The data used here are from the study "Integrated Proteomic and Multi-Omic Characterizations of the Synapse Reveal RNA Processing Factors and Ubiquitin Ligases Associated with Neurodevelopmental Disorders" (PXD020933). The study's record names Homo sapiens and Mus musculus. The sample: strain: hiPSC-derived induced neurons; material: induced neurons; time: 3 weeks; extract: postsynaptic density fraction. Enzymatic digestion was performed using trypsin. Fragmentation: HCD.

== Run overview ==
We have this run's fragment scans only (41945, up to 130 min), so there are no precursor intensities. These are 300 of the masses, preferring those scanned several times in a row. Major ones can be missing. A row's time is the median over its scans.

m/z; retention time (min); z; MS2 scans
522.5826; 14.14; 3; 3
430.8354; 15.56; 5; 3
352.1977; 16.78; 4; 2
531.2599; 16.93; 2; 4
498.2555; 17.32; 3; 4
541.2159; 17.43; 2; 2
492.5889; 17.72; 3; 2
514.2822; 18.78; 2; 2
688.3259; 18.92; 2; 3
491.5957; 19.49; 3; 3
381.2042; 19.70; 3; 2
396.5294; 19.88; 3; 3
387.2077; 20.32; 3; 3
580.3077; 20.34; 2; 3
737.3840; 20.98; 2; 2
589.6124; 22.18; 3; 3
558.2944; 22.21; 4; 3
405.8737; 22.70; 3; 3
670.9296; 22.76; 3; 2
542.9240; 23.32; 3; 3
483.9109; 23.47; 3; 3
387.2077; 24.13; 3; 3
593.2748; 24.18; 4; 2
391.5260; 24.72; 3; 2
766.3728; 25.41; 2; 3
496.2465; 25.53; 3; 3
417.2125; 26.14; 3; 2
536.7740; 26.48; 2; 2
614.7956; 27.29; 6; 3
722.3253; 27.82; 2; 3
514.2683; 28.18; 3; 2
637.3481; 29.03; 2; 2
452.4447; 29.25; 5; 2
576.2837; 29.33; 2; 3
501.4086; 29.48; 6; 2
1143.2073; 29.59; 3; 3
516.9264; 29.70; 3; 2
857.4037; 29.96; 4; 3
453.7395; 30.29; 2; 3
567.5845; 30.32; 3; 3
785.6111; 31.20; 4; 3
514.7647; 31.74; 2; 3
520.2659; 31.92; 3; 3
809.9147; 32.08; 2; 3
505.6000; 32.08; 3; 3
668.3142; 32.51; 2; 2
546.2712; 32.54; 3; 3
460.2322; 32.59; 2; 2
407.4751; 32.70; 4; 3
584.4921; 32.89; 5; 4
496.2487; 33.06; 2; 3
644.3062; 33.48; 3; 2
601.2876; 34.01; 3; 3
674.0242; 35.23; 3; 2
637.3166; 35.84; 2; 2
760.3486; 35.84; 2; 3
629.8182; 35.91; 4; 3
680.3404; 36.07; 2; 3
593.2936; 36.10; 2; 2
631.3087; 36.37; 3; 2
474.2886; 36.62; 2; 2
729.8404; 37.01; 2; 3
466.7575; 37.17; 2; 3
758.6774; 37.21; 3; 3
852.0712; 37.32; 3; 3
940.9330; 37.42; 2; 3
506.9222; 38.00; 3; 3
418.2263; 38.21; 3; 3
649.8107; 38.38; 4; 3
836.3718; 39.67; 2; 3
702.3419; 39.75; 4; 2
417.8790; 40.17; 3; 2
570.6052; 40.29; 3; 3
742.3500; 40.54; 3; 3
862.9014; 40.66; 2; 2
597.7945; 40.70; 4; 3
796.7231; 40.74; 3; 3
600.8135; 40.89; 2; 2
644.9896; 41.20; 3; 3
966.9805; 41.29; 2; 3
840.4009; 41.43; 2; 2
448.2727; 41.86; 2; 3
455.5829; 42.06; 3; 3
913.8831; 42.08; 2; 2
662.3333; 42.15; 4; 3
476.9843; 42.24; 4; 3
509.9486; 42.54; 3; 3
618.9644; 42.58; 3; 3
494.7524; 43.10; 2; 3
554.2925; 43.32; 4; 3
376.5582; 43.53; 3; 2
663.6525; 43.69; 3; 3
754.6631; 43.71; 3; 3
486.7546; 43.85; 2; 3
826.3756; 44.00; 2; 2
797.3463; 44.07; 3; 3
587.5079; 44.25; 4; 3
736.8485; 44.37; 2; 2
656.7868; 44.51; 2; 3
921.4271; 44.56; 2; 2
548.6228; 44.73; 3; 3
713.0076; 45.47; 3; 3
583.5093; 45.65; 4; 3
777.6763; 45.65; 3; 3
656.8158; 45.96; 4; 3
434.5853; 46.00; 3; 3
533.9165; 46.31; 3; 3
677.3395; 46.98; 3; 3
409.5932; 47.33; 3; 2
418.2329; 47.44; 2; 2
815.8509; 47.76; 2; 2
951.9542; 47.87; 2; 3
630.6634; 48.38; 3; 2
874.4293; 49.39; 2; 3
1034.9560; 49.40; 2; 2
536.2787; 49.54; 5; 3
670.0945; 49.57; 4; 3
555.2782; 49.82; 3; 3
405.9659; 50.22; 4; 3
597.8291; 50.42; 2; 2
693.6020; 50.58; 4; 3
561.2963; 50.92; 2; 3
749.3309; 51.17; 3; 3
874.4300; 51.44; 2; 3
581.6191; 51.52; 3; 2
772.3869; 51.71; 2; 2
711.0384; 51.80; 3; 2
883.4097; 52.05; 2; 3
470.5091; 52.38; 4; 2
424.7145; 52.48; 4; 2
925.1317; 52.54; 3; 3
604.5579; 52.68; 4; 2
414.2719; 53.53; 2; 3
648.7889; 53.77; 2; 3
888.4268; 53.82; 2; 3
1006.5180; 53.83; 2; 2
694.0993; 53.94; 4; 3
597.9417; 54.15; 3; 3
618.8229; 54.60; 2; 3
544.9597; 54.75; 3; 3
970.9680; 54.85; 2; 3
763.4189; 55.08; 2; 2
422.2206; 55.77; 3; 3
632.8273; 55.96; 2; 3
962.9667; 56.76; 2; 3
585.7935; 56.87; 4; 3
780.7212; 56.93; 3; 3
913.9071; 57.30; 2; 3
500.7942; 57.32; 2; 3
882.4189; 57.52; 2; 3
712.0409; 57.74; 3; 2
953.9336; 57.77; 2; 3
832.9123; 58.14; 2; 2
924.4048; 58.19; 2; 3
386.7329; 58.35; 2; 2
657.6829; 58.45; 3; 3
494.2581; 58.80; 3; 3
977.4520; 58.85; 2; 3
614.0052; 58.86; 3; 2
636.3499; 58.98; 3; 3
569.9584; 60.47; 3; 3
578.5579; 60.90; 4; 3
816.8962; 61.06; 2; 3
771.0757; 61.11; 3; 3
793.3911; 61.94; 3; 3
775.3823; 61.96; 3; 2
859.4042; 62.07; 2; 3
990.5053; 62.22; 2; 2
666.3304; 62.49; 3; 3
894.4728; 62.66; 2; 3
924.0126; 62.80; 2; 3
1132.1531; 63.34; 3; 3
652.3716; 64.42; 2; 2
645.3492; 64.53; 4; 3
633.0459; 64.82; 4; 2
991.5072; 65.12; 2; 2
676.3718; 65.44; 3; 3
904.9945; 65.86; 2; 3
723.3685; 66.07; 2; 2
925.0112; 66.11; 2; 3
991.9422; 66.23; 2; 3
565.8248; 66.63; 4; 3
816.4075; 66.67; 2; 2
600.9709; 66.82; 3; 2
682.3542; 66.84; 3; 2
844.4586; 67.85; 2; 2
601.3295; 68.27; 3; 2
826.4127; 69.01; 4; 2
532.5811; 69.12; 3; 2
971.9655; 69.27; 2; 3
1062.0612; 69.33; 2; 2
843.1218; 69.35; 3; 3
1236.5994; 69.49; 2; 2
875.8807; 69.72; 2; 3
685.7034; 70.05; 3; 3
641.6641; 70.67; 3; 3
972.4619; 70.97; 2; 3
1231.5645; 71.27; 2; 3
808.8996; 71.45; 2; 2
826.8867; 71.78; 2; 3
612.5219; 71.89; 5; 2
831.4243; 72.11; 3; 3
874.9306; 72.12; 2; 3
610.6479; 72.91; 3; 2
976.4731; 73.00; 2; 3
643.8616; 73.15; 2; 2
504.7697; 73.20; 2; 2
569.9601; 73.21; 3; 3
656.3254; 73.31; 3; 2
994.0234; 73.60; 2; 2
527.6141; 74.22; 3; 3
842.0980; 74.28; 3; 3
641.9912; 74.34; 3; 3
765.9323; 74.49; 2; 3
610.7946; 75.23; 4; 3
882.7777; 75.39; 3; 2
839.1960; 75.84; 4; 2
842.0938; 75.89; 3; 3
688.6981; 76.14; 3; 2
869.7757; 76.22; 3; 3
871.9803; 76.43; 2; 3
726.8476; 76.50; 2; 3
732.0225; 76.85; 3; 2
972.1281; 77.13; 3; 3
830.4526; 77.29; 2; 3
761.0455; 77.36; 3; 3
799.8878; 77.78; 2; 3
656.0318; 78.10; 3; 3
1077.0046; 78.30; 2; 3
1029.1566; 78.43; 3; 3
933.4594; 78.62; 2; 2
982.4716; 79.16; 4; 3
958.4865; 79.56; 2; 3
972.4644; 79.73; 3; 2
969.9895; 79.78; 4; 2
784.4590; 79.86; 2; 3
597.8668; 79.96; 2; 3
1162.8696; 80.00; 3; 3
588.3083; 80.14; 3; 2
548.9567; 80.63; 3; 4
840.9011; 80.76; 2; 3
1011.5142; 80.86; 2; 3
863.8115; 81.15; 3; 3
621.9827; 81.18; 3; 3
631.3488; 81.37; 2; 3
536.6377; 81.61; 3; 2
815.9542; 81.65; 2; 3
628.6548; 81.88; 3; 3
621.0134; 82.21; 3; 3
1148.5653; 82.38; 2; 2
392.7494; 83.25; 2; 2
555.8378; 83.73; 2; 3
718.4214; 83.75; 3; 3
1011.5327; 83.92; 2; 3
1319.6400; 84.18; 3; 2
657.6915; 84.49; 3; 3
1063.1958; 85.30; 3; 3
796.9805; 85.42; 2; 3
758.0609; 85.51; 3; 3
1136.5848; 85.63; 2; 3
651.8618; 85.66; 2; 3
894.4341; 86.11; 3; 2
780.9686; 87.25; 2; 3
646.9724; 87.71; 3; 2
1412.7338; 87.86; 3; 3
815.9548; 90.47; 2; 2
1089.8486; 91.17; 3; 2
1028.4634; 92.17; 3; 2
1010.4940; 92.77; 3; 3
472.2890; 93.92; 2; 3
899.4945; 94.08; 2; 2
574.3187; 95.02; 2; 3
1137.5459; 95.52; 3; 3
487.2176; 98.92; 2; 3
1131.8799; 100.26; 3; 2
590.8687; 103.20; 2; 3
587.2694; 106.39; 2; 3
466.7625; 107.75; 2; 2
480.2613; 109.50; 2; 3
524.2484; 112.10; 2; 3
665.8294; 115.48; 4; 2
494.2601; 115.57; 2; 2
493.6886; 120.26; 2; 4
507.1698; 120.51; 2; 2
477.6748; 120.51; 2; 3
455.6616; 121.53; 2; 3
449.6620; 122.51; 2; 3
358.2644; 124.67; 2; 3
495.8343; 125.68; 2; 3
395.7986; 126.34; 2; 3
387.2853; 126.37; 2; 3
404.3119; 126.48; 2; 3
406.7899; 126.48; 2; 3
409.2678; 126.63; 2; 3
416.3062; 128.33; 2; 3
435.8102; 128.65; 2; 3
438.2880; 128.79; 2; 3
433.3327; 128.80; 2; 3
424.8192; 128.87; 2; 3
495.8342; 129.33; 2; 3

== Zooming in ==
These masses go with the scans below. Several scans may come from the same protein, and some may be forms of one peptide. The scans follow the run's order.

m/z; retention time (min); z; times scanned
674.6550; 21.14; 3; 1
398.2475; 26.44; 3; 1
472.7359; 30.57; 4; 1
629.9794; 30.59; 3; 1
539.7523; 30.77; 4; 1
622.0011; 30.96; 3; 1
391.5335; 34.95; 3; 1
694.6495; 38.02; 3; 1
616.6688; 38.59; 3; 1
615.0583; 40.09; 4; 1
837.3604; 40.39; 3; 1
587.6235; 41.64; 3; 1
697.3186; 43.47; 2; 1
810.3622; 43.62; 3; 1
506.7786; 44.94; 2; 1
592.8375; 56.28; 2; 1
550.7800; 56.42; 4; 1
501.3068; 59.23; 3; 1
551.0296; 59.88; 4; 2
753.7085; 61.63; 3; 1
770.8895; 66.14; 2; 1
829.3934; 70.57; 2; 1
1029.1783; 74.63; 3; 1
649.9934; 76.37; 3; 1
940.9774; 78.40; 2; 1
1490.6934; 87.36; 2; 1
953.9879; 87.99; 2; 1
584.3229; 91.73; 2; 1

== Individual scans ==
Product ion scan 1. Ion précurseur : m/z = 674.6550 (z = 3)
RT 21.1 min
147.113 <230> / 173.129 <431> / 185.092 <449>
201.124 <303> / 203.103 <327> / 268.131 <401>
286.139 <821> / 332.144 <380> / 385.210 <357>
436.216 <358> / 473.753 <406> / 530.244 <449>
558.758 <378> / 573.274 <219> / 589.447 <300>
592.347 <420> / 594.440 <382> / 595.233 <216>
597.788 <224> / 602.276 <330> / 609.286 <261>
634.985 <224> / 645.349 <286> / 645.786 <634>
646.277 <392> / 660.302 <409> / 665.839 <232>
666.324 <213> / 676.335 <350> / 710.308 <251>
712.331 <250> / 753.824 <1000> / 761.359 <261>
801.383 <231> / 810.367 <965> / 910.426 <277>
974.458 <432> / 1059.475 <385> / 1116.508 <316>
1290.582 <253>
Rank 1: TTTVLSESSGPSNTSHSSSR
Probability: 99%
Close rivals: -
Source protein: Phospholipid transfer protein C2CD2L (C2CD2L, O14523)
Annotated peaks: 753.824: y15(2+), 810.367: y16(2+), 286.139: b3-H2O, 645.786: y13(2+), 530.244: y10(2+), 185.092: b2-H2O, 173.129: internal TV-CO, 660.302: y6, 1059.475: y10, 558.758: y11(2+), 436.216: y4, 385.210: b4-H2O, 602.276: y12(2+), 203.103: b2, 1116.508: y11, 201.124: internal TV, 910.426: y18(2+), 761.359: y7, 1290.582: y13, 710.308: y14(2+), 573.274: y5

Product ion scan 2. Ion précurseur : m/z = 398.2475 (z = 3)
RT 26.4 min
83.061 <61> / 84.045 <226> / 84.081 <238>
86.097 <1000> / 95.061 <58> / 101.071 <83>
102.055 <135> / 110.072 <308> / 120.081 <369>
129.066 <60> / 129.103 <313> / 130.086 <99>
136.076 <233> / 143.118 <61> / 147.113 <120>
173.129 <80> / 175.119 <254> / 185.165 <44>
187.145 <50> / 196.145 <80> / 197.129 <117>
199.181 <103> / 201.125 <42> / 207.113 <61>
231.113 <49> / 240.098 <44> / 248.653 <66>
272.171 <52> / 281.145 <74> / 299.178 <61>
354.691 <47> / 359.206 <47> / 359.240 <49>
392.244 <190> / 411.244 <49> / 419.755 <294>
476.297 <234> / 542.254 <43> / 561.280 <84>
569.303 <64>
Rank 1: QLISAHVLRR
Probability: 90%
Close rivals: -
Source protein: E3 ubiquitin-protein ligase UBR4 (UBR4, Q5T4S7)
Annotated peaks: 86.097: imm(L/I), 110.072: imm(H), 419.755: y7(2+), 175.119: y1, 476.297: y8(2+), 84.045: imm(Q-NH3), 392.244: p-H2O(3+), 101.071: a1, 173.129: internal IS-CO, 411.244: y7-NH3(2+), 201.125: internal IS

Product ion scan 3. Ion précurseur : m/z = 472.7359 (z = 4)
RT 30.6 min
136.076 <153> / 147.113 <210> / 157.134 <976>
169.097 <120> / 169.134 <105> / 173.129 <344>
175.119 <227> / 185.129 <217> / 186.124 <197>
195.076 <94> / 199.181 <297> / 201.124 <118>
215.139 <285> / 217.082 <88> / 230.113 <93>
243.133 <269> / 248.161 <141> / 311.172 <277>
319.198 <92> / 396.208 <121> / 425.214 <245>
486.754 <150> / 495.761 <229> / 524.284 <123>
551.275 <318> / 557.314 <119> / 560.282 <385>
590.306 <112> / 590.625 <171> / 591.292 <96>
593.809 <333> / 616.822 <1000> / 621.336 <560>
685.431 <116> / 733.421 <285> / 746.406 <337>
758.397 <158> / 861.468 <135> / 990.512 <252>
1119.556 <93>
Rank 1: TQDDDTVNKLHPVYSR
Probability: 90%
Close rivals: -
Source protein: Inositol hexakisphosphate and diphosphoinositol-pentakisphosphate kinase 2 (PPIP5K2, O43314)
Annotated peaks: 621.336: y5, 311.172: y5(2+), 425.214: y3, 175.119: y1, 758.397: y6, 136.076: imm(Y), 524.284: y4, 557.314: y9(2+), 230.113: b2

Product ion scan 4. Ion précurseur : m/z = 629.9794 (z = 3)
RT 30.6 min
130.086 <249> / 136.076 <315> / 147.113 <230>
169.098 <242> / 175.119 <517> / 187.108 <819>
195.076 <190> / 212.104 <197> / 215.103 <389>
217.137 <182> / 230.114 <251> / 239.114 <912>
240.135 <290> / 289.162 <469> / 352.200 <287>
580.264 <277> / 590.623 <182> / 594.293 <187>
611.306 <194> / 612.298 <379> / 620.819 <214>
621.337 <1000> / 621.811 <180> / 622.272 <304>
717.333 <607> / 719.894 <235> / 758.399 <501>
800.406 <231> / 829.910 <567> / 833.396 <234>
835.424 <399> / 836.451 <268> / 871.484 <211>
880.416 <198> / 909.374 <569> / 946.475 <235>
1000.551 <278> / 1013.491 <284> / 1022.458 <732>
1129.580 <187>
Same neutral mass as scan 3, in a different charge state and at about the same time. The peaks in common include that scan's b2, y1, y5 and y6.
Rank 1: TQDDDTVNKLHPVYSR
Probability: 90%
Close rivals: -
Source protein: Inositol hexakisphosphate and diphosphoinositol-pentakisphosphate kinase 2 (PPIP5K2, O43314)
Annotated peaks: 621.337: y5, 829.910: y14(2+), 175.119: y1, 758.399: y6, 136.076: imm(Y), 230.114: b2, 871.484: y7, 212.104: b2-H2O

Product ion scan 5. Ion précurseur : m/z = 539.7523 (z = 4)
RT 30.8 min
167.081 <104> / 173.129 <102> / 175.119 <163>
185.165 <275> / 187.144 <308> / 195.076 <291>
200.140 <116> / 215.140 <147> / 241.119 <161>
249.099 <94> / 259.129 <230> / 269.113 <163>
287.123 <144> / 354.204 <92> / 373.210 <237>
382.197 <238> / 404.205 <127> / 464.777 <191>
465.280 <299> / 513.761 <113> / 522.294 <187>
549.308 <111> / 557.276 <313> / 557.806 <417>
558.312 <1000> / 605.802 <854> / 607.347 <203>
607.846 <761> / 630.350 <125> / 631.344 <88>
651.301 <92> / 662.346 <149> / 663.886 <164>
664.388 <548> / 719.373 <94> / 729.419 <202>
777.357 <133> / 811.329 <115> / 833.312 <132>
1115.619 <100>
Rank 1: GC(cam)EEDKNLPSGYGYRPASR
Probability: 90%
Close rivals: -
Source protein: Inositol hexakisphosphate and diphosphoinositol-pentakisphosphate kinase 2 (PPIP5K2, O43314)
Annotated peaks: 605.802: y11(2+), 557.276: y10(2+), 175.119: y1, 662.346: y12(2+), 833.312: b7, 404.205: y11(3+), 513.761: y9(2+), 719.373: y13(2+)

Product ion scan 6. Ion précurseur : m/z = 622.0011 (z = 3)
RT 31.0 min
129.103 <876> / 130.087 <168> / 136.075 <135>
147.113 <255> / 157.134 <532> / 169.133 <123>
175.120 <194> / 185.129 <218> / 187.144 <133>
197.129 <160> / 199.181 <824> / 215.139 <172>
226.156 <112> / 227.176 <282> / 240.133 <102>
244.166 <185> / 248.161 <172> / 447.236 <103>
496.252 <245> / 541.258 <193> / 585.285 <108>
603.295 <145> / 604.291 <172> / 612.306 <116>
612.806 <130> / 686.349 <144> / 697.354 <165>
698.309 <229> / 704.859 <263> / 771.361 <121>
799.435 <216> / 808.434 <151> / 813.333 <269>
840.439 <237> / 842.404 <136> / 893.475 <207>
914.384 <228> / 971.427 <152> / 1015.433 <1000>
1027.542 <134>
Rank 1: ALGTLGM(ox)TTNEKGQVVTK
Probability: 60%
Close rivals: -
Source protein: E3 ubiquitin-protein ligase UBR4 (UBR4, Q5T4S7), if the peptide is right
Annotated peaks: 129.103: y1-H2O, 157.134: a2, 704.859: y13(2+), 147.113: y1, 840.439: y16(2+), 185.129: b2, 215.139: y4-NH3(2+), 248.161: y2, 130.087: y1-NH3, 808.434: y16-CH4SO(2+)

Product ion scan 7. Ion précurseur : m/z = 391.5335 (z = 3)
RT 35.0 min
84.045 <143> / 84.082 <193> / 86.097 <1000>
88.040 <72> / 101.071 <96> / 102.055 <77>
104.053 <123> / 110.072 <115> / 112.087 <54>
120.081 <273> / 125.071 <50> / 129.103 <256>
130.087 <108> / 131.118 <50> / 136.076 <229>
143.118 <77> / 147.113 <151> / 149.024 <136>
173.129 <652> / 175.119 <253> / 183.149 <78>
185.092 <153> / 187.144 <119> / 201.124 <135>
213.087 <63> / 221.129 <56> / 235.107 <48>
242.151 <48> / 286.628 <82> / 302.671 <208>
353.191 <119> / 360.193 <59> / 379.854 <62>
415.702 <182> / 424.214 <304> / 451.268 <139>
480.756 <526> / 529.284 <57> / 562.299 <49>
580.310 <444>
Rank 1: DPLQDIC(cam)RR
Probability: 99%
Close rivals: -
Source protein: Glucose 1,6-bisphosphate synthase (PGM2L1, Q6PCE3)
Annotated peaks: 86.097: imm(L/I), 480.756: y7(2+), 424.214: y6(2+), 175.119: y1, 302.671: y4(2+), 415.702: y6-NH3(2+), 185.092: a2, 84.045: imm(Q-NH3), 353.191: y8(3+), 101.071: imm(Q), 88.040: a1, 213.087: b2, 529.284: y8(2+), 112.087: imm(R-NH3), 242.151: internal LQ

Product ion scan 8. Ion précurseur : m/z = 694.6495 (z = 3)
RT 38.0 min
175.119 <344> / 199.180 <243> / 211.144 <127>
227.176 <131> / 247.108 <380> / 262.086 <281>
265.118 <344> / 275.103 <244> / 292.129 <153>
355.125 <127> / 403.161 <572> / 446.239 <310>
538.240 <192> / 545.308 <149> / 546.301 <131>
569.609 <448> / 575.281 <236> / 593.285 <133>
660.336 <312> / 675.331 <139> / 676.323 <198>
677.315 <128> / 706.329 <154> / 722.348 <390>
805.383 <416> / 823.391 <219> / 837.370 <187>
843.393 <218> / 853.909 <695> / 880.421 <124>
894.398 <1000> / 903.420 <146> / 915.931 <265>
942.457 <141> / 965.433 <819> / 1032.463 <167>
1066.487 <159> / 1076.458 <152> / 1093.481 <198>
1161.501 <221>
Rank 1: TC(cam)NPPDAGPMVVHC(cam)SAGVGR
Probability: 90%
Close rivals: -
Source protein: Receptor-type tyrosine-protein phosphatase delta (PTPRD, P23468)
Annotated peaks: 853.909: y17(2+), 569.609: y17(3+), 805.383: y16(2+), 175.119: y1, 262.086: b2, 843.393: y8, 706.329: y7, 942.457: y9, 546.301: y6
Likely interfering peptide: EYQAGDFEAAER (2+, m/z 693.30): 446.239: y4, 575.281: y5, 722.348: y6, 837.370: y7, 894.398: y8, 965.433: y9

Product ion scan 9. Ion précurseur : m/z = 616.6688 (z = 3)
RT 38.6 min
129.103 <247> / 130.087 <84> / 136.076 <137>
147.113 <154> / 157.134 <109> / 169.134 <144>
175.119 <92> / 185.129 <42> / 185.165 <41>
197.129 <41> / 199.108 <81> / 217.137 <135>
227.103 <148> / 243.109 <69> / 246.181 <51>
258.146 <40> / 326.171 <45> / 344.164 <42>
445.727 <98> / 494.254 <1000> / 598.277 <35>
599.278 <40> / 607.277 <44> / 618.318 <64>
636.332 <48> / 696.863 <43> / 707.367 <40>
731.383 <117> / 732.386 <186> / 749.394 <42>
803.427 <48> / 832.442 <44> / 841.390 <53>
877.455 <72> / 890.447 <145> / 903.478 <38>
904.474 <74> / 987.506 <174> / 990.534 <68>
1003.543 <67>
Rank 1: ALGTLGMTTNEKGQVVTK
Probability: 60%
Close rivals: -
Source protein: E3 ubiquitin-protein ligase UBR4 (UBR4, Q5T4S7), if the peptide is right
Annotated peaks: 129.103: y1-H2O, 147.113: y1, 157.134: a2, 130.087: y1-NH3, 832.442: y16(2+), 696.863: y13(2+), 185.129: b2

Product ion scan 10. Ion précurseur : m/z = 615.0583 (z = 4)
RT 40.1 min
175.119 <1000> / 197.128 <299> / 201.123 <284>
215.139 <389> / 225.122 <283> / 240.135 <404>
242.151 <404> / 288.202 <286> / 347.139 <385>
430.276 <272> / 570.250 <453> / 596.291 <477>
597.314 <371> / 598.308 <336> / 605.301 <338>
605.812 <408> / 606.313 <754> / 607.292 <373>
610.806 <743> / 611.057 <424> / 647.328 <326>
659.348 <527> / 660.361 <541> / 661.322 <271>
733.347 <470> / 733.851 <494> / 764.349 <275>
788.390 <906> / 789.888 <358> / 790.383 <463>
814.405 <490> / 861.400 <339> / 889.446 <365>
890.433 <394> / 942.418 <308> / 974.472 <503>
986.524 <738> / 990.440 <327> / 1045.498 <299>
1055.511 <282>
Rank 1: LNEESGALLQC(cam)ALLYTSC(cam)AGQR with an M+3 precursor
Probability: 40%
Close rivals: -
Source protein: Protein transport protein Sec24C (SEC24C, P53992), if the peptide is right
Annotated peaks: 175.119: y1, 814.405: b8, 942.418: y8, 1055.511: y9, 764.349: y13(2+)

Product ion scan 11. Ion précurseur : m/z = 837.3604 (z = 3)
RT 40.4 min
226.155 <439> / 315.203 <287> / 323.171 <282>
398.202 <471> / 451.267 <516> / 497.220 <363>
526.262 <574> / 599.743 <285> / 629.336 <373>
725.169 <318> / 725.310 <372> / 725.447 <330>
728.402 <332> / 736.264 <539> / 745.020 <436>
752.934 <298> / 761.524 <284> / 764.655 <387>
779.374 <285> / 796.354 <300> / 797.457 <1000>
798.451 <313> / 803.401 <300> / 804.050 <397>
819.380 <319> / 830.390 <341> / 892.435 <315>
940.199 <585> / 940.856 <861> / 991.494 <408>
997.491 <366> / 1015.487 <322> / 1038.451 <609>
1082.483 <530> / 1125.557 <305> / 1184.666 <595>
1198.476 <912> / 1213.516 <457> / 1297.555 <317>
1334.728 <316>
Rank 1: C(pyrocam)KPC(cam)PVAQSAMVC(cam)GSDGHSYTSK
Probability: 35%
Close rivals: -
Source protein: Testican-1 (SPOCK1, Q08629), if the peptide is right
Annotated peaks: 1198.476: y11, 1038.451: y10, 1082.483: b10, 1213.516: b11, 725.310: b6, 497.220: b9-H2O(2+), 1297.555: y12, 796.354: b7, 599.743: y11(2+), 779.374: y7

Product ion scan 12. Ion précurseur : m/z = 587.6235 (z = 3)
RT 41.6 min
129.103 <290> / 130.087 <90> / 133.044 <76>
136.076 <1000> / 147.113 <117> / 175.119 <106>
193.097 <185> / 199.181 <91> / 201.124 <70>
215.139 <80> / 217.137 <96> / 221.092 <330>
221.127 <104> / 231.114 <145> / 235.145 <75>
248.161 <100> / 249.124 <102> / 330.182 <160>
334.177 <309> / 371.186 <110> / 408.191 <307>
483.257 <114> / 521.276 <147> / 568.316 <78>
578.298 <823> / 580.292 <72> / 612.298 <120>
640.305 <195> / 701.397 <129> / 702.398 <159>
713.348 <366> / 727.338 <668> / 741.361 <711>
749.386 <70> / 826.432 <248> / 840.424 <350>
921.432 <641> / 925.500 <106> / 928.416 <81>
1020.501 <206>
Rank 1: KIQESYGDVYGIC(cam)TK
Probability: 99%
Close rivals: -
Source protein: Plasma membrane calcium-transporting ATPase 1 (ATP2B1, P20020)
Annotated peaks: 136.076: imm(Y), 578.298: y5, 741.361: y6, 921.432: b8, 840.424: y7, 221.092: internal YG, 334.177: internal YGI, 408.191: y3, 129.103: y1-H2O, 1020.501: b9, 193.097: internal YG-CO, 521.276: y4, 147.113: y1, 371.186: y6(2+), 248.161: y2, 130.087: y1-NH3, 133.044: imm(C(cam)), 749.386: b6

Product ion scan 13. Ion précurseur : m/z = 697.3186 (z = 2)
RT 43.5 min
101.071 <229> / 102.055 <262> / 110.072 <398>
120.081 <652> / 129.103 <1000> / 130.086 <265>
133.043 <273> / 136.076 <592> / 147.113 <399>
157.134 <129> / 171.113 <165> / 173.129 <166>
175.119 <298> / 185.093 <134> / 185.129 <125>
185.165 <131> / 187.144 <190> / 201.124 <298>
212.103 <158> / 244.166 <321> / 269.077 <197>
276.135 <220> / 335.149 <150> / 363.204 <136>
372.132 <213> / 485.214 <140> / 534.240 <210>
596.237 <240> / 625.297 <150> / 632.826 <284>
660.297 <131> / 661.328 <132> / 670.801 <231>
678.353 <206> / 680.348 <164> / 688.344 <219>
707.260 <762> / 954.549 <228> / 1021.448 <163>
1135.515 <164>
Rank 1: not identified

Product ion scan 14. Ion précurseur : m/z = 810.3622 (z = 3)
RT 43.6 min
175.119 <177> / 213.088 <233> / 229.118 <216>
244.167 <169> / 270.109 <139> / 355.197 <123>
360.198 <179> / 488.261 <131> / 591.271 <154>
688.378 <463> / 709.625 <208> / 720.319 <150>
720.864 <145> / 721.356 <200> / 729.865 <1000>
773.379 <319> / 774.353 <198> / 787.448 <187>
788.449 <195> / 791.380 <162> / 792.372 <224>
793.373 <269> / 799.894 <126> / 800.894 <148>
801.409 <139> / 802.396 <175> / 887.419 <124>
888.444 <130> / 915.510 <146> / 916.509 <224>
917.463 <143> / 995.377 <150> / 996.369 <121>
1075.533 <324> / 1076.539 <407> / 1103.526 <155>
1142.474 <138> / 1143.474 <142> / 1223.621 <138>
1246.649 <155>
Rank 1: VEVKPYVLDDQM(ox)C(cam)DEC(cam)QGAR with an M+1 precursor
Probability: 85%
Close rivals: -
Source protein: Cytoplasmic polyadenylation element-binding protein 2 (CPEB2, Q7Z5Q1)
Annotated peaks: 229.118: b2, 175.119: y1, 591.271: y5, 995.377: y8, 720.319: y6

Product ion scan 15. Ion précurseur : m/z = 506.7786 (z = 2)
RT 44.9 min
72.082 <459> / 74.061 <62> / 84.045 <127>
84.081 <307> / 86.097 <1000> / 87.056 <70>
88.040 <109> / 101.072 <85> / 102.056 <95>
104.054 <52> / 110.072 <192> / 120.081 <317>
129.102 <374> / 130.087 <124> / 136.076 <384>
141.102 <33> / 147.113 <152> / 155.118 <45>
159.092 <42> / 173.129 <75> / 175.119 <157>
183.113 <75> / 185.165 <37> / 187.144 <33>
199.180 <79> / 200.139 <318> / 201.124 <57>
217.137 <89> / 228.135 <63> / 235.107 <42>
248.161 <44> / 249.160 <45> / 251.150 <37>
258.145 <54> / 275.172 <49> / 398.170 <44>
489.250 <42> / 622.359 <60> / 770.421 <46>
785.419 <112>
Rank 1: NLYAYIQK
Probability: 99%
Close rivals: -
Source protein: Receptor-type tyrosine-protein phosphatase delta (PTPRD, P23468)
Annotated peaks: 86.097: imm(L/I), 136.076: imm(Y), 129.102: y1-H2O, 200.139: a2, 84.081: imm(K-NH3), 147.113: y1, 84.045: imm(Q-NH3), 130.087: y1-NH3, 785.419: y6, 101.072: imm(Q), 87.056: a1, 228.135: b2, 622.359: y5, 258.145: y2-NH3, 275.172: y2, 398.170: internal YAY, 235.107: internal YA

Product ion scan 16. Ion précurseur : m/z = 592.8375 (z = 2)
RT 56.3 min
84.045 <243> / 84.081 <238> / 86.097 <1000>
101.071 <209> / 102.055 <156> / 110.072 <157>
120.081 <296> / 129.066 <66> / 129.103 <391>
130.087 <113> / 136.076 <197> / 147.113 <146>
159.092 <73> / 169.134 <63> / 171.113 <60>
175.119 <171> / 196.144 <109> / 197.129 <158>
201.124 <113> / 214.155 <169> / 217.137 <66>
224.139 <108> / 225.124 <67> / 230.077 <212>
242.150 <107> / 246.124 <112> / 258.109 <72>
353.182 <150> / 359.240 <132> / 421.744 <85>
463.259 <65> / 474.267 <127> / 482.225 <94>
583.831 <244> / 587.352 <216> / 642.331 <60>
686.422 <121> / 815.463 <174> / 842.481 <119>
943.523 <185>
Rank 1: QLQEVLDIAR
Probability: 99%
Close rivals: -
Source protein: Inositol hexakisphosphate and diphosphoinositol-pentakisphosphate kinase 2 (PPIP5K2, O43314)
Annotated peaks: 86.097: imm(L/I), 583.831: p-H2O(2+), 84.045: imm(E-H2O), 587.352: y5, 101.071: a1, 943.523: y8, 815.463: y7, 175.119: y1, 214.155: a2, 102.055: imm(E), 353.182: b3-NH3, 359.240: y3, 474.267: y4, 686.422: y6, 224.139: b2-H2O, 242.150: b2, 482.225: b4-NH3, 258.109: internal QE, 225.124: b2-NH3, 463.259: y8-H2O(2+)

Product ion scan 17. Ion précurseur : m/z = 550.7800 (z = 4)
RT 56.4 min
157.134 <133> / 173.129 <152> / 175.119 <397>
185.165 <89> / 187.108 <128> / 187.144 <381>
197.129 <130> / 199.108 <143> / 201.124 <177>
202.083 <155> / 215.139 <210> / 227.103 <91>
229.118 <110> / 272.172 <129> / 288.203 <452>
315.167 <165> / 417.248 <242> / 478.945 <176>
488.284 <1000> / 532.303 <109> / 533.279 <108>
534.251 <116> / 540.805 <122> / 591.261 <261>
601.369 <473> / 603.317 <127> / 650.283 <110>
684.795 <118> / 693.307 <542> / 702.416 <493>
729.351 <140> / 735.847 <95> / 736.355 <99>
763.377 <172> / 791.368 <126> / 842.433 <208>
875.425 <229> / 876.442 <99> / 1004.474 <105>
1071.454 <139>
Rank 1: NSLKEANHDGDFGITLAELR
Probability: 99%
Close rivals: -
Source protein: Plasma membrane calcium-transporting ATPase 1 (ATP2B1, P20020)
Annotated peaks: 488.284: y4, 693.307: b13(2+), 702.416: y6, 601.369: y5, 288.203: y2, 175.119: y1, 187.144: internal IT-CO, 591.261: b11(2+), 417.248: y3, 215.139: internal IT, 201.124: internal SL, 315.167: b3, 202.083: b2, 173.129: internal SL-CO, 197.129: internal IT-H2O, 791.368: b15-H2O(2+), 684.795: b13-NH3(2+), 876.442: b8-H2O

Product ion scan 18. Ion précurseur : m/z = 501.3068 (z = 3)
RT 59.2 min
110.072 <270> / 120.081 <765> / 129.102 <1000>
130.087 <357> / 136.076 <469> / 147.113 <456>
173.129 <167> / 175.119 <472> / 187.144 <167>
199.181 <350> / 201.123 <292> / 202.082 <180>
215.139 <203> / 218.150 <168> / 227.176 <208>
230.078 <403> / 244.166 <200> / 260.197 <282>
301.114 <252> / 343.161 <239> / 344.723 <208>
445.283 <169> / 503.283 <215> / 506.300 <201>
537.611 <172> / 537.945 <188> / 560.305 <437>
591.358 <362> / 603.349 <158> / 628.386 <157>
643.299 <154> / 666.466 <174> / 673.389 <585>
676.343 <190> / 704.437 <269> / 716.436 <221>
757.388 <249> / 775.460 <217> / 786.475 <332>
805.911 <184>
Rank 1: LTKYPLLLDNIAK
Probability: 99%
Close rivals: -
Source protein: Rho guanine nucleotide exchange factor 12 (ARHGEF12, Q9NZN5)
Annotated peaks: 129.102: y1-H2O, 673.389: y6, 136.076: imm(Y), 147.113: y1, 560.305: y5, 130.087: y1-NH3, 786.475: y7, 201.123: y2-NH3, 343.161: internal LDN, 716.436: b6, 215.139: b2, 506.300: b4, 218.150: y2, 187.144: a2, 603.349: b5

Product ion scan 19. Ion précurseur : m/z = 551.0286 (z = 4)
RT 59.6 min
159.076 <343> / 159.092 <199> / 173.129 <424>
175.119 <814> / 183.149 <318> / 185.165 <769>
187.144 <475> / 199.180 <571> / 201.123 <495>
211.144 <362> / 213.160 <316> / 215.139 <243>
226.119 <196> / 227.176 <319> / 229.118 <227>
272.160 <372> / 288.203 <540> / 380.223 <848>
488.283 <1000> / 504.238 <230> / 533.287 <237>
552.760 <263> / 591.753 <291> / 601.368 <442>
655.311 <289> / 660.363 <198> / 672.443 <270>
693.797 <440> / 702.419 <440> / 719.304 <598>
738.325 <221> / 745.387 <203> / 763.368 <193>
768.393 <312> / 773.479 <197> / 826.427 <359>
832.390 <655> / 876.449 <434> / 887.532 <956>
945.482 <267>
Relative to scan 17, the neutral mass is about 0.99 Da heavier. The peaks in common include that scan's y1, y2, y4, y5 and y6. Shifted by that mass, divided by the ion's charge: that scan's b11(2+) to 591.753, b13(2+) to 693.797.
Rank 1: N(deam)SLKEANHDGDFGITLAELR
Probability: 55%
Close rivals: NSLKEAN(deam)HDGDFGITLAELR (30%)
The peaks do not settle the modification site.
Source protein: Plasma membrane calcium-transporting ATPase 1 (ATP2B1, P20020)
Annotated peaks for the leading candidate: 488.283: y4, 175.119: y1, 288.203: y2, 601.368: y5, 693.797: b13(2+), 702.419: y6, 272.160: internal GIT, 591.753: b11(2+)

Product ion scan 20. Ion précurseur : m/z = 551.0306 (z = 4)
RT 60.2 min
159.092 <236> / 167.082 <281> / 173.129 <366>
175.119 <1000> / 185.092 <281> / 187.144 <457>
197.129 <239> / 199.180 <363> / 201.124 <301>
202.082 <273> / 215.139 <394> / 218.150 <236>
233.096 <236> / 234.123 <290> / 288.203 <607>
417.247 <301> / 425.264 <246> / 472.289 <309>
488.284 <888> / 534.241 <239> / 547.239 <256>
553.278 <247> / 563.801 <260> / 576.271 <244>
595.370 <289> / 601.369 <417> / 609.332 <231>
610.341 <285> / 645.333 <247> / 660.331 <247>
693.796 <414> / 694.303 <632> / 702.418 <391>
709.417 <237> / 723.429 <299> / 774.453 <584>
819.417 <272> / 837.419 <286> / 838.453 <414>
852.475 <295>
Rank 1: NSLKEAN(deam)HDGDFGITLAELR
Probability: 50%
Close rivals: N(deam)SLKEANHDGDFGITLAELR (20%); NSLKEANHDGDFGITLAELR with an M+1 precursor (15%)
Source protein: Plasma membrane calcium-transporting ATPase 1 (ATP2B1, P20020), if the peptide is right
Annotated peaks for the leading candidate: 175.119: y1, 488.284: y4, 694.303: b13(2+) M+1, 288.203: y2, 601.369: y5, 693.796: b13(2+), 702.418: y6, 417.247: y3, 202.082: b2, 534.241: b10(2+)

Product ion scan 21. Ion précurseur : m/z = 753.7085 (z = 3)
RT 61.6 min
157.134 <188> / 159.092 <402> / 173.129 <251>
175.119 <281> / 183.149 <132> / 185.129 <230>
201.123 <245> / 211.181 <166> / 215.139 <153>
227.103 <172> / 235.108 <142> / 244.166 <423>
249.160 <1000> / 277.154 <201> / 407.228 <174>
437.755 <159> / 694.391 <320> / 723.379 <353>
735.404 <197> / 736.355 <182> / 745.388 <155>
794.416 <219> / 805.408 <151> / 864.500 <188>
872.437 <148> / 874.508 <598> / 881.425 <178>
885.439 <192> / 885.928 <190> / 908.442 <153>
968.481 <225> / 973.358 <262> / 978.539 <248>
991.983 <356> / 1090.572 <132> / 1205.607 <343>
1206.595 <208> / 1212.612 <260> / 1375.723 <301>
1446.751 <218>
Rank 1: LYGGVC(cam)YAGIDTDPELKYPK
Probability: 99%
Close rivals: -
Source protein: Cytoplasmic polyadenylation element-binding protein 2 (CPEB2, Q7Z5Q1) (or a close relative)
Annotated peaks: 249.160: a2, 874.508: y7, 244.166: y2, 991.983: y18(2+), 1205.607: y10, 1375.723: y12, 1446.751: y13, 277.154: b2, 885.439: y15(2+), 407.228: y3, 227.103: internal PE, 437.755: y7(2+), 805.408: y14(2+), 235.108: internal YA, 1090.572: y9

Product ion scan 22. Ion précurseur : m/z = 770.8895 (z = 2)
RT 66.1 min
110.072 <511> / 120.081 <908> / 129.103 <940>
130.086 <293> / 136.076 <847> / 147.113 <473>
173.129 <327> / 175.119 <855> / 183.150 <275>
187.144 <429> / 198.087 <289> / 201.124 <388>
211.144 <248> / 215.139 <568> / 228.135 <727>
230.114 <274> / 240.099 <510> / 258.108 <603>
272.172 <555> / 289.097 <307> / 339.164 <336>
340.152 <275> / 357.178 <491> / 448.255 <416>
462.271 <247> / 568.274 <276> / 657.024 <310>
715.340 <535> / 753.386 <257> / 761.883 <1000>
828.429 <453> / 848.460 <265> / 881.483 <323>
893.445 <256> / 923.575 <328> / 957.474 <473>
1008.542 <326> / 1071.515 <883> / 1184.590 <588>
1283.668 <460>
Rank 1: QEVINELFYTER
Probability: 99%
Close rivals: -
Source protein: Rho guanine nucleotide exchange factor 12 (ARHGEF12, Q9NZN5)
Annotated peaks: 761.883: p-H2O(2+), 120.081: imm(F), 1071.515: y8, 175.119: y1, 136.076: imm(Y), 228.135: internal IN, 258.108: b2, 1184.590: y9, 715.340: y5, 240.099: b2-H2O, 357.178: b3, 957.474: y7, 1283.668: y10, 828.429: y6, 339.164: b3-H2O, 568.274: y4, 340.152: b3-NH3, 230.114: a2

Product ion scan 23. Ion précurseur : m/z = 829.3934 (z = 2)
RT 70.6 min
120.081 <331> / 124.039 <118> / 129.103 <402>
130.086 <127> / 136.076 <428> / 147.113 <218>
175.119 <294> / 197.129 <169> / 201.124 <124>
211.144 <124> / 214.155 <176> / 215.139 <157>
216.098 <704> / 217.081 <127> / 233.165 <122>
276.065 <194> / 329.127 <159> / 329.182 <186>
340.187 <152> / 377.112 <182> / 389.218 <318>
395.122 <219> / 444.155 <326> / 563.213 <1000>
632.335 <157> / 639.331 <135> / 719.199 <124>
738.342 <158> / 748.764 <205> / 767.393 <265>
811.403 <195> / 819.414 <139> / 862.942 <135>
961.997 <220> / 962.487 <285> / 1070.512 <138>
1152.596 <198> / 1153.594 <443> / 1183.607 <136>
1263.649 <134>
Rank 1: SQLPLEGLEQPAC(cam)DT
Probability: 90%
Close rivals: -
Source protein: Serine/threonine-protein kinase MRCK beta (CDC42BPB, Q9Y5S2)
Annotated peaks: 563.213: y5, 216.098: b2, 444.155: internal PAC(cam)D, 395.122: y3, 329.182: b3, 377.112: y3-H2O, 329.127: internal PAC(cam), 340.187: internal PLE, 639.331: internal PLEGLE, 1263.649: b12, 217.081: y2-H2O

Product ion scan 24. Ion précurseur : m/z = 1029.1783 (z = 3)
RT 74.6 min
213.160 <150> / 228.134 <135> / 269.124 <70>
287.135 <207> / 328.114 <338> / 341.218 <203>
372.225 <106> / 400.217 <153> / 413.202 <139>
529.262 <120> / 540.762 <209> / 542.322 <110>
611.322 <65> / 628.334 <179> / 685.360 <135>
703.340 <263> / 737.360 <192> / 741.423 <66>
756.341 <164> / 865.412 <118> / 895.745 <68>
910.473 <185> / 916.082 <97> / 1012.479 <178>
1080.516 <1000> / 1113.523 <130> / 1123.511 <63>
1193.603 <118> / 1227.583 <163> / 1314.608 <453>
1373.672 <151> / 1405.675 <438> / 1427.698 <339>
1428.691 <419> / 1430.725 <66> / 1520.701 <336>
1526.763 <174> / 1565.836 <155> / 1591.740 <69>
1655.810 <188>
Rank 1: IVQATTLLTM(ox)DKYAPDDIPNINSTC(cam)FK
Probability: 85%
Close rivals: IVQATTLLTM(ox)DKYADPDIPNINSTC(cam)FK (5%)
The peaks leave doubt about the order of one residue pair.
Source protein: Afadin (AFDN, P55196)
Annotated peaks for the leading candidate: 1080.516: y9, 1428.691: y25-NH3(2+), 328.114: internal PDD, 1520.701: y13, 540.762: y9(2+), 341.218: b3, 756.341: y6, 1227.583: y21-H2O(2+), 1565.836: b14, 400.217: internal VQAT, 213.160: b2, 1193.603: y10, 269.124: y4-H2O(2+), 1591.740: y14, 1123.511: y19(2+)

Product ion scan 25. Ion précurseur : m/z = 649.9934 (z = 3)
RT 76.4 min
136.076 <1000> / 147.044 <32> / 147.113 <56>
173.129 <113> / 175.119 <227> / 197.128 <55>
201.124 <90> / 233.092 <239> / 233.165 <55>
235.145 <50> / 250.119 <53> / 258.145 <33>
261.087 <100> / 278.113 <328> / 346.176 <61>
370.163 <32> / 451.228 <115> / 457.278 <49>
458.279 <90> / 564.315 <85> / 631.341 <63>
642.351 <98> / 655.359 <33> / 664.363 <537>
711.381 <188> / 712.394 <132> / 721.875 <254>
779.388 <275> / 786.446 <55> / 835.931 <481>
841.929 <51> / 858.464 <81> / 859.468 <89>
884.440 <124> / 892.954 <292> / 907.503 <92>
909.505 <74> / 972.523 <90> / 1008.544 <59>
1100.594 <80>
Rank 1: YNLDDYRTPVFIFER
Probability: 99%
Close rivals: -
Source protein: E3 ubiquitin-protein ligase UBR4 (UBR4, Q5T4S7)
Annotated peaks: 136.076: imm(Y), 664.363: y10(2+), 835.931: y13(2+), 278.113: b2, 892.954: y14(2+), 779.388: y12(2+), 721.875: y11(2+), 175.119: y1, 711.381: y5, 884.440: y14-NH3(2+), 451.228: y3, 261.087: b2-NH3, 907.503: y7, 564.315: y4, 1008.544: y8, 197.128: internal PV, 250.119: a2, 457.278: internal PVFI, 655.359: y10-H2O(2+)

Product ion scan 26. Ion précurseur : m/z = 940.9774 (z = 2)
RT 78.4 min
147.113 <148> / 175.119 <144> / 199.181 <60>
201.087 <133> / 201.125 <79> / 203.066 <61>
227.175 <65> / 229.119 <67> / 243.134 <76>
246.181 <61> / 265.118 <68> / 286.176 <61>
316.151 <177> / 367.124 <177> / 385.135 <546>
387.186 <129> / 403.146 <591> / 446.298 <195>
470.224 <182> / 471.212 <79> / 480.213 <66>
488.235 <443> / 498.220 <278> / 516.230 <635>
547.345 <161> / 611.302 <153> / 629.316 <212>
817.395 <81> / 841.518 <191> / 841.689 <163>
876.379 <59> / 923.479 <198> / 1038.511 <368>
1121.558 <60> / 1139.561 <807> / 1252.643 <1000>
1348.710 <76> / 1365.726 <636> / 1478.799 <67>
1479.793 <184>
Rank 1: EASDIILTDDNFTSIVK
Probability: 99%
Close rivals: -
Source protein: Plasma membrane calcium-transporting ATPase 1 (ATP2B1, P20020) (or a close relative)
Annotated peaks: 1252.643: y11, 1139.561: y10, 1365.726: y12, 516.230: b5, 403.146: b4, 385.135: b4-H2O, 488.235: a5, 1038.511: y9, 498.220: b5-H2O, 629.316: b6, 923.479: y8, 446.298: y4, 316.151: internal SDI, 547.345: y5, 611.302: b6-H2O, 147.113: y1, 201.087: b2, 387.186: internal ASDI, 201.125: internal SI, 1348.710: y12-NH3, 1478.799: y13, 229.119: internal DI, 227.175: internal II, 246.181: y2, 203.066: internal SD, 1121.558: y10-H2O, 199.181: internal II-CO

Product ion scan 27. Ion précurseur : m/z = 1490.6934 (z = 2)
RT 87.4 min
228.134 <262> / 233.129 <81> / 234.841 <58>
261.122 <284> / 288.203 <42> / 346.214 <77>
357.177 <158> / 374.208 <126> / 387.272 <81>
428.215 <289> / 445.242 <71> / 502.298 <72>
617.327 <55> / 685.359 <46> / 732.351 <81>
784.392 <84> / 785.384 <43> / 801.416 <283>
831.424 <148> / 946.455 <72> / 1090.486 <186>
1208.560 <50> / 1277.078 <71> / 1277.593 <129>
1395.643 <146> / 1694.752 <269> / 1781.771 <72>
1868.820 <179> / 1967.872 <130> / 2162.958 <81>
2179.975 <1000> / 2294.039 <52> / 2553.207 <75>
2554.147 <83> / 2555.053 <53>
Rank 1: NLEAPYIPDVSSPSDTSNFDVDDDVLR
Probability: 99%
Close rivals: -
Source protein: Serine/threonine-protein kinase MRCK beta (CDC42BPB, Q9Y5S2)
Annotated peaks: 2179.975: y20, 428.215: b4, 261.122: internal PY, 801.416: b7, 1694.752: y15, 228.134: b2, 1090.486: y20(2+), 1868.820: y17, 357.177: b3, 831.424: y7, 1395.643: y12, 1967.872: y18, 374.208: internal PYI, 784.392: b7-NH3, 732.351: y6, 387.272: y3, 233.129: internal PY-CO, 2162.958: y20-NH3, 502.298: y4, 1781.771: y16, 946.455: y8, 445.242: internal APYI, 1277.078: y23(2+), 617.327: y5, 685.359: internal PYIPDV, 288.203: y2

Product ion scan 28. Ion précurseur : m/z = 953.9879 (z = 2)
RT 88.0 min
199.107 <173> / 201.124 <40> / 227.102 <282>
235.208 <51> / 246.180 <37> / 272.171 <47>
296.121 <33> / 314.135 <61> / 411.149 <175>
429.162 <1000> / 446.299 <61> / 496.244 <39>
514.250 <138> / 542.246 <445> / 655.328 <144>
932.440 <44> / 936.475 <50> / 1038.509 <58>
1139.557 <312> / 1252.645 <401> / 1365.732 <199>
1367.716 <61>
Against scan 26, the neutral mass is about 26.02 Da heavier. Shared peaks include that scan's y2, y4, y9, y10, y11 and y12. Shifted by that mass: that scan's b2 to 227.102, b4 to 429.162, b5 to 542.246, b6 to 655.328.
Rank 1: (+26)-EASDIILTDDNFTSIVK
Probability: 90%
Close rivals: -
Source protein: Plasma membrane calcium-transporting ATPase 1 (ATP2B1, P20020) (or a close relative)
Annotated peaks: 429.162: b4, 542.246: b5, 1252.645: y11, 1139.557: y10, 227.102: b2, 1365.732: y12, 411.149: b4-H2O, 199.107: a2, 655.328: b6, 514.250: a5, 314.135: b3, 446.299: y4, 1038.509: y9, 201.124: internal SI, 246.180: y2, 296.121: b3-H2O

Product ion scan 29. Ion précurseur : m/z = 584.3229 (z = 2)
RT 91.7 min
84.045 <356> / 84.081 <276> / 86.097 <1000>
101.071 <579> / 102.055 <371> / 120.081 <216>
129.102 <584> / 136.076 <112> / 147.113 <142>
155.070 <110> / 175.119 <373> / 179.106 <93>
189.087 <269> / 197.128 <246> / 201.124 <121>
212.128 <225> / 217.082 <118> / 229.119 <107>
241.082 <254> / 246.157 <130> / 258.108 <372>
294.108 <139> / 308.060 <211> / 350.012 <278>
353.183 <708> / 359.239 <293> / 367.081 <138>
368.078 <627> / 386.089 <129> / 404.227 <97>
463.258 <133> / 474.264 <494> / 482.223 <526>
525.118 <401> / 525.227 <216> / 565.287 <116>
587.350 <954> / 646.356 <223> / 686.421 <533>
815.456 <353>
Against scan 16, this peptide measures about 17.03 Da lighter. Recurring here: scan 16's y1, y3, y4, y5, y6 and y7.
Rank 1: (pyro)-QLQEVLDIAR
Probability: 99%
Close rivals: -
Source protein: Inositol hexakisphosphate and diphosphoinositol-pentakisphosphate kinase 2 (PPIP5K2, O43314)
Annotated peaks: 86.097: imm(L/I), 587.350: y5, 353.183: b3, 101.071: imm(Q), 686.421: y6, 482.223: b4, 474.264: y4, 175.119: y1, 258.108: internal QE, 102.055: imm(E), 84.045: a1, 815.456: y7, 359.239: y3, 197.128: a2, 463.258: y8-H2O(2+), 246.157: y2, 201.124: internal EV-CO, 229.119: internal EV

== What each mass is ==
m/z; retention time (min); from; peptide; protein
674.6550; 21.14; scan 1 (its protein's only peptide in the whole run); TTTVLSESSGPSNTSHSSSR; C2CD2L (rests on one peptide)
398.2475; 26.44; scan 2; QLISAHVLRR; UBR4
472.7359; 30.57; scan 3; TQDDDTVNKLHPVYSR; PPIP5K2
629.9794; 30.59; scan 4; TQDDDTVNKLHPVYSR; PPIP5K2
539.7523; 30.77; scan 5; GC(cam)EEDKNLPSGYGYRPASR; PPIP5K2
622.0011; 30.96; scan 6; ALGTLGM(ox)TTNEKGQVVTK (uncertain); UBR4, if the peptide is right
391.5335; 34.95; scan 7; DPLQDIC(cam)RR; PGM2L1
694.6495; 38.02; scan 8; TC(cam)NPPDAGPMVVHC(cam)SAGVGR; PTPRD
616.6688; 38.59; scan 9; ALGTLGMTTNEKGQVVTK (uncertain); UBR4, if the peptide is right
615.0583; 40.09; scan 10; LNEESGALLQC(cam)ALLYTSC(cam)AGQR with an M+3 precursor (only a guess); SEC24C, if the peptide is right
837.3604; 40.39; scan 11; C(pyrocam)KPC(cam)PVAQSAMVC(cam)GSDGHSYTSK (only a guess); SPOCK1, if the peptide is right
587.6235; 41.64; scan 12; KIQESYGDVYGIC(cam)TK; ATP2B1
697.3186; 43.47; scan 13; unassigned; -
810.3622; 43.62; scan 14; VEVKPYVLDDQM(ox)C(cam)DEC(cam)QGAR with an M+1 precursor; CPEB2
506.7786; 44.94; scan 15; NLYAYIQK; PTPRD
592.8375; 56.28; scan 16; QLQEVLDIAR; PPIP5K2
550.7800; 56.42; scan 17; NSLKEANHDGDFGITLAELR; ATP2B1
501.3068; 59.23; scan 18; LTKYPLLLDNIAK; ARHGEF12
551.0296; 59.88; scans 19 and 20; N(deam)SLKEANHDGDFGITLAELR (site uncertain); ATP2B1
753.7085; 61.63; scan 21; LYGGVC(cam)YAGIDTDPELKYPK; CPEB2 (or a close relative)
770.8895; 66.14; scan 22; QEVINELFYTER; ARHGEF12
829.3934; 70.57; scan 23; SQLPLEGLEQPAC(cam)DT; CDC42BPB
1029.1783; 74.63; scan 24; IVQATTLLTM(ox)DKYAPDDIPNINSTC(cam)FK; AFDN
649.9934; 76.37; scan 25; YNLDDYRTPVFIFER; UBR4
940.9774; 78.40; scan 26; EASDIILTDDNFTSIVK; ATP2B1 (or a close relative)
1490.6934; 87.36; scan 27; NLEAPYIPDVSSPSDTSNFDVDDDVLR; CDC42BPB
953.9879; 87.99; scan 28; (+26)-EASDIILTDDNFTSIVK; ATP2B1 (or a close relative)
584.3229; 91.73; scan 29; (pyro)-QLQEVLDIAR; PPIP5K2

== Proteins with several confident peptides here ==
- Scans 2 and 25: 2 peptides of E3 ubiquitin-protein ligase UBR4 (UBR4, Q5T4S7). These scans cover residues 1887-1896 and 4320-4334 of its 5183 residues. Scans 6 and 9 may belong here too.
- Scans 3, 4, 5, 16 and 29: 3 peptides of Inositol hexakisphosphate and diphosphoinositol-pentakisphosphate kinase 2 (PPIP5K2, O43314). These scans cover residues 429-438, 793-808 and 899-917 of its 1243 residues.
- Scans 8 and 15: 2 peptides of Receptor-type tyrosine-protein phosphatase delta (PTPRD, P23468). These scans cover residues 1540-1559 and 1624-1631 of its 1912 residues.
- Scans 12, 17, 19, 26 and 28: 3 peptides of Plasma membrane calcium-transporting ATPase 1 (ATP2B1, P20020). These scans cover residues 16-35, 48-62 and 824-840 of its 1220 residues. 1 of the peptides could also come from a close relative. Scan 20 may belong here too.
- Scans 14 and 21: 2 peptides of Cytoplasmic polyadenylation element-binding protein 2 (CPEB2, Q7Z5Q1). These scans cover residues 463-482 and 515-534 of its 589 residues. 1 of the peptides could also come from a close relative.
- Scans 18 and 22: 2 peptides of Rho guanine nucleotide exchange factor 12 (ARHGEF12, Q9NZN5). These scans cover residues 789-800 and 937-949 of its 1544 residues.
- Scans 23 and 27: 2 peptides of Serine/threonine-protein kinase MRCK beta (CDC42BPB, Q9Y5S2). These scans cover residues 352-378 and 1697-1711 of its 1711 residues.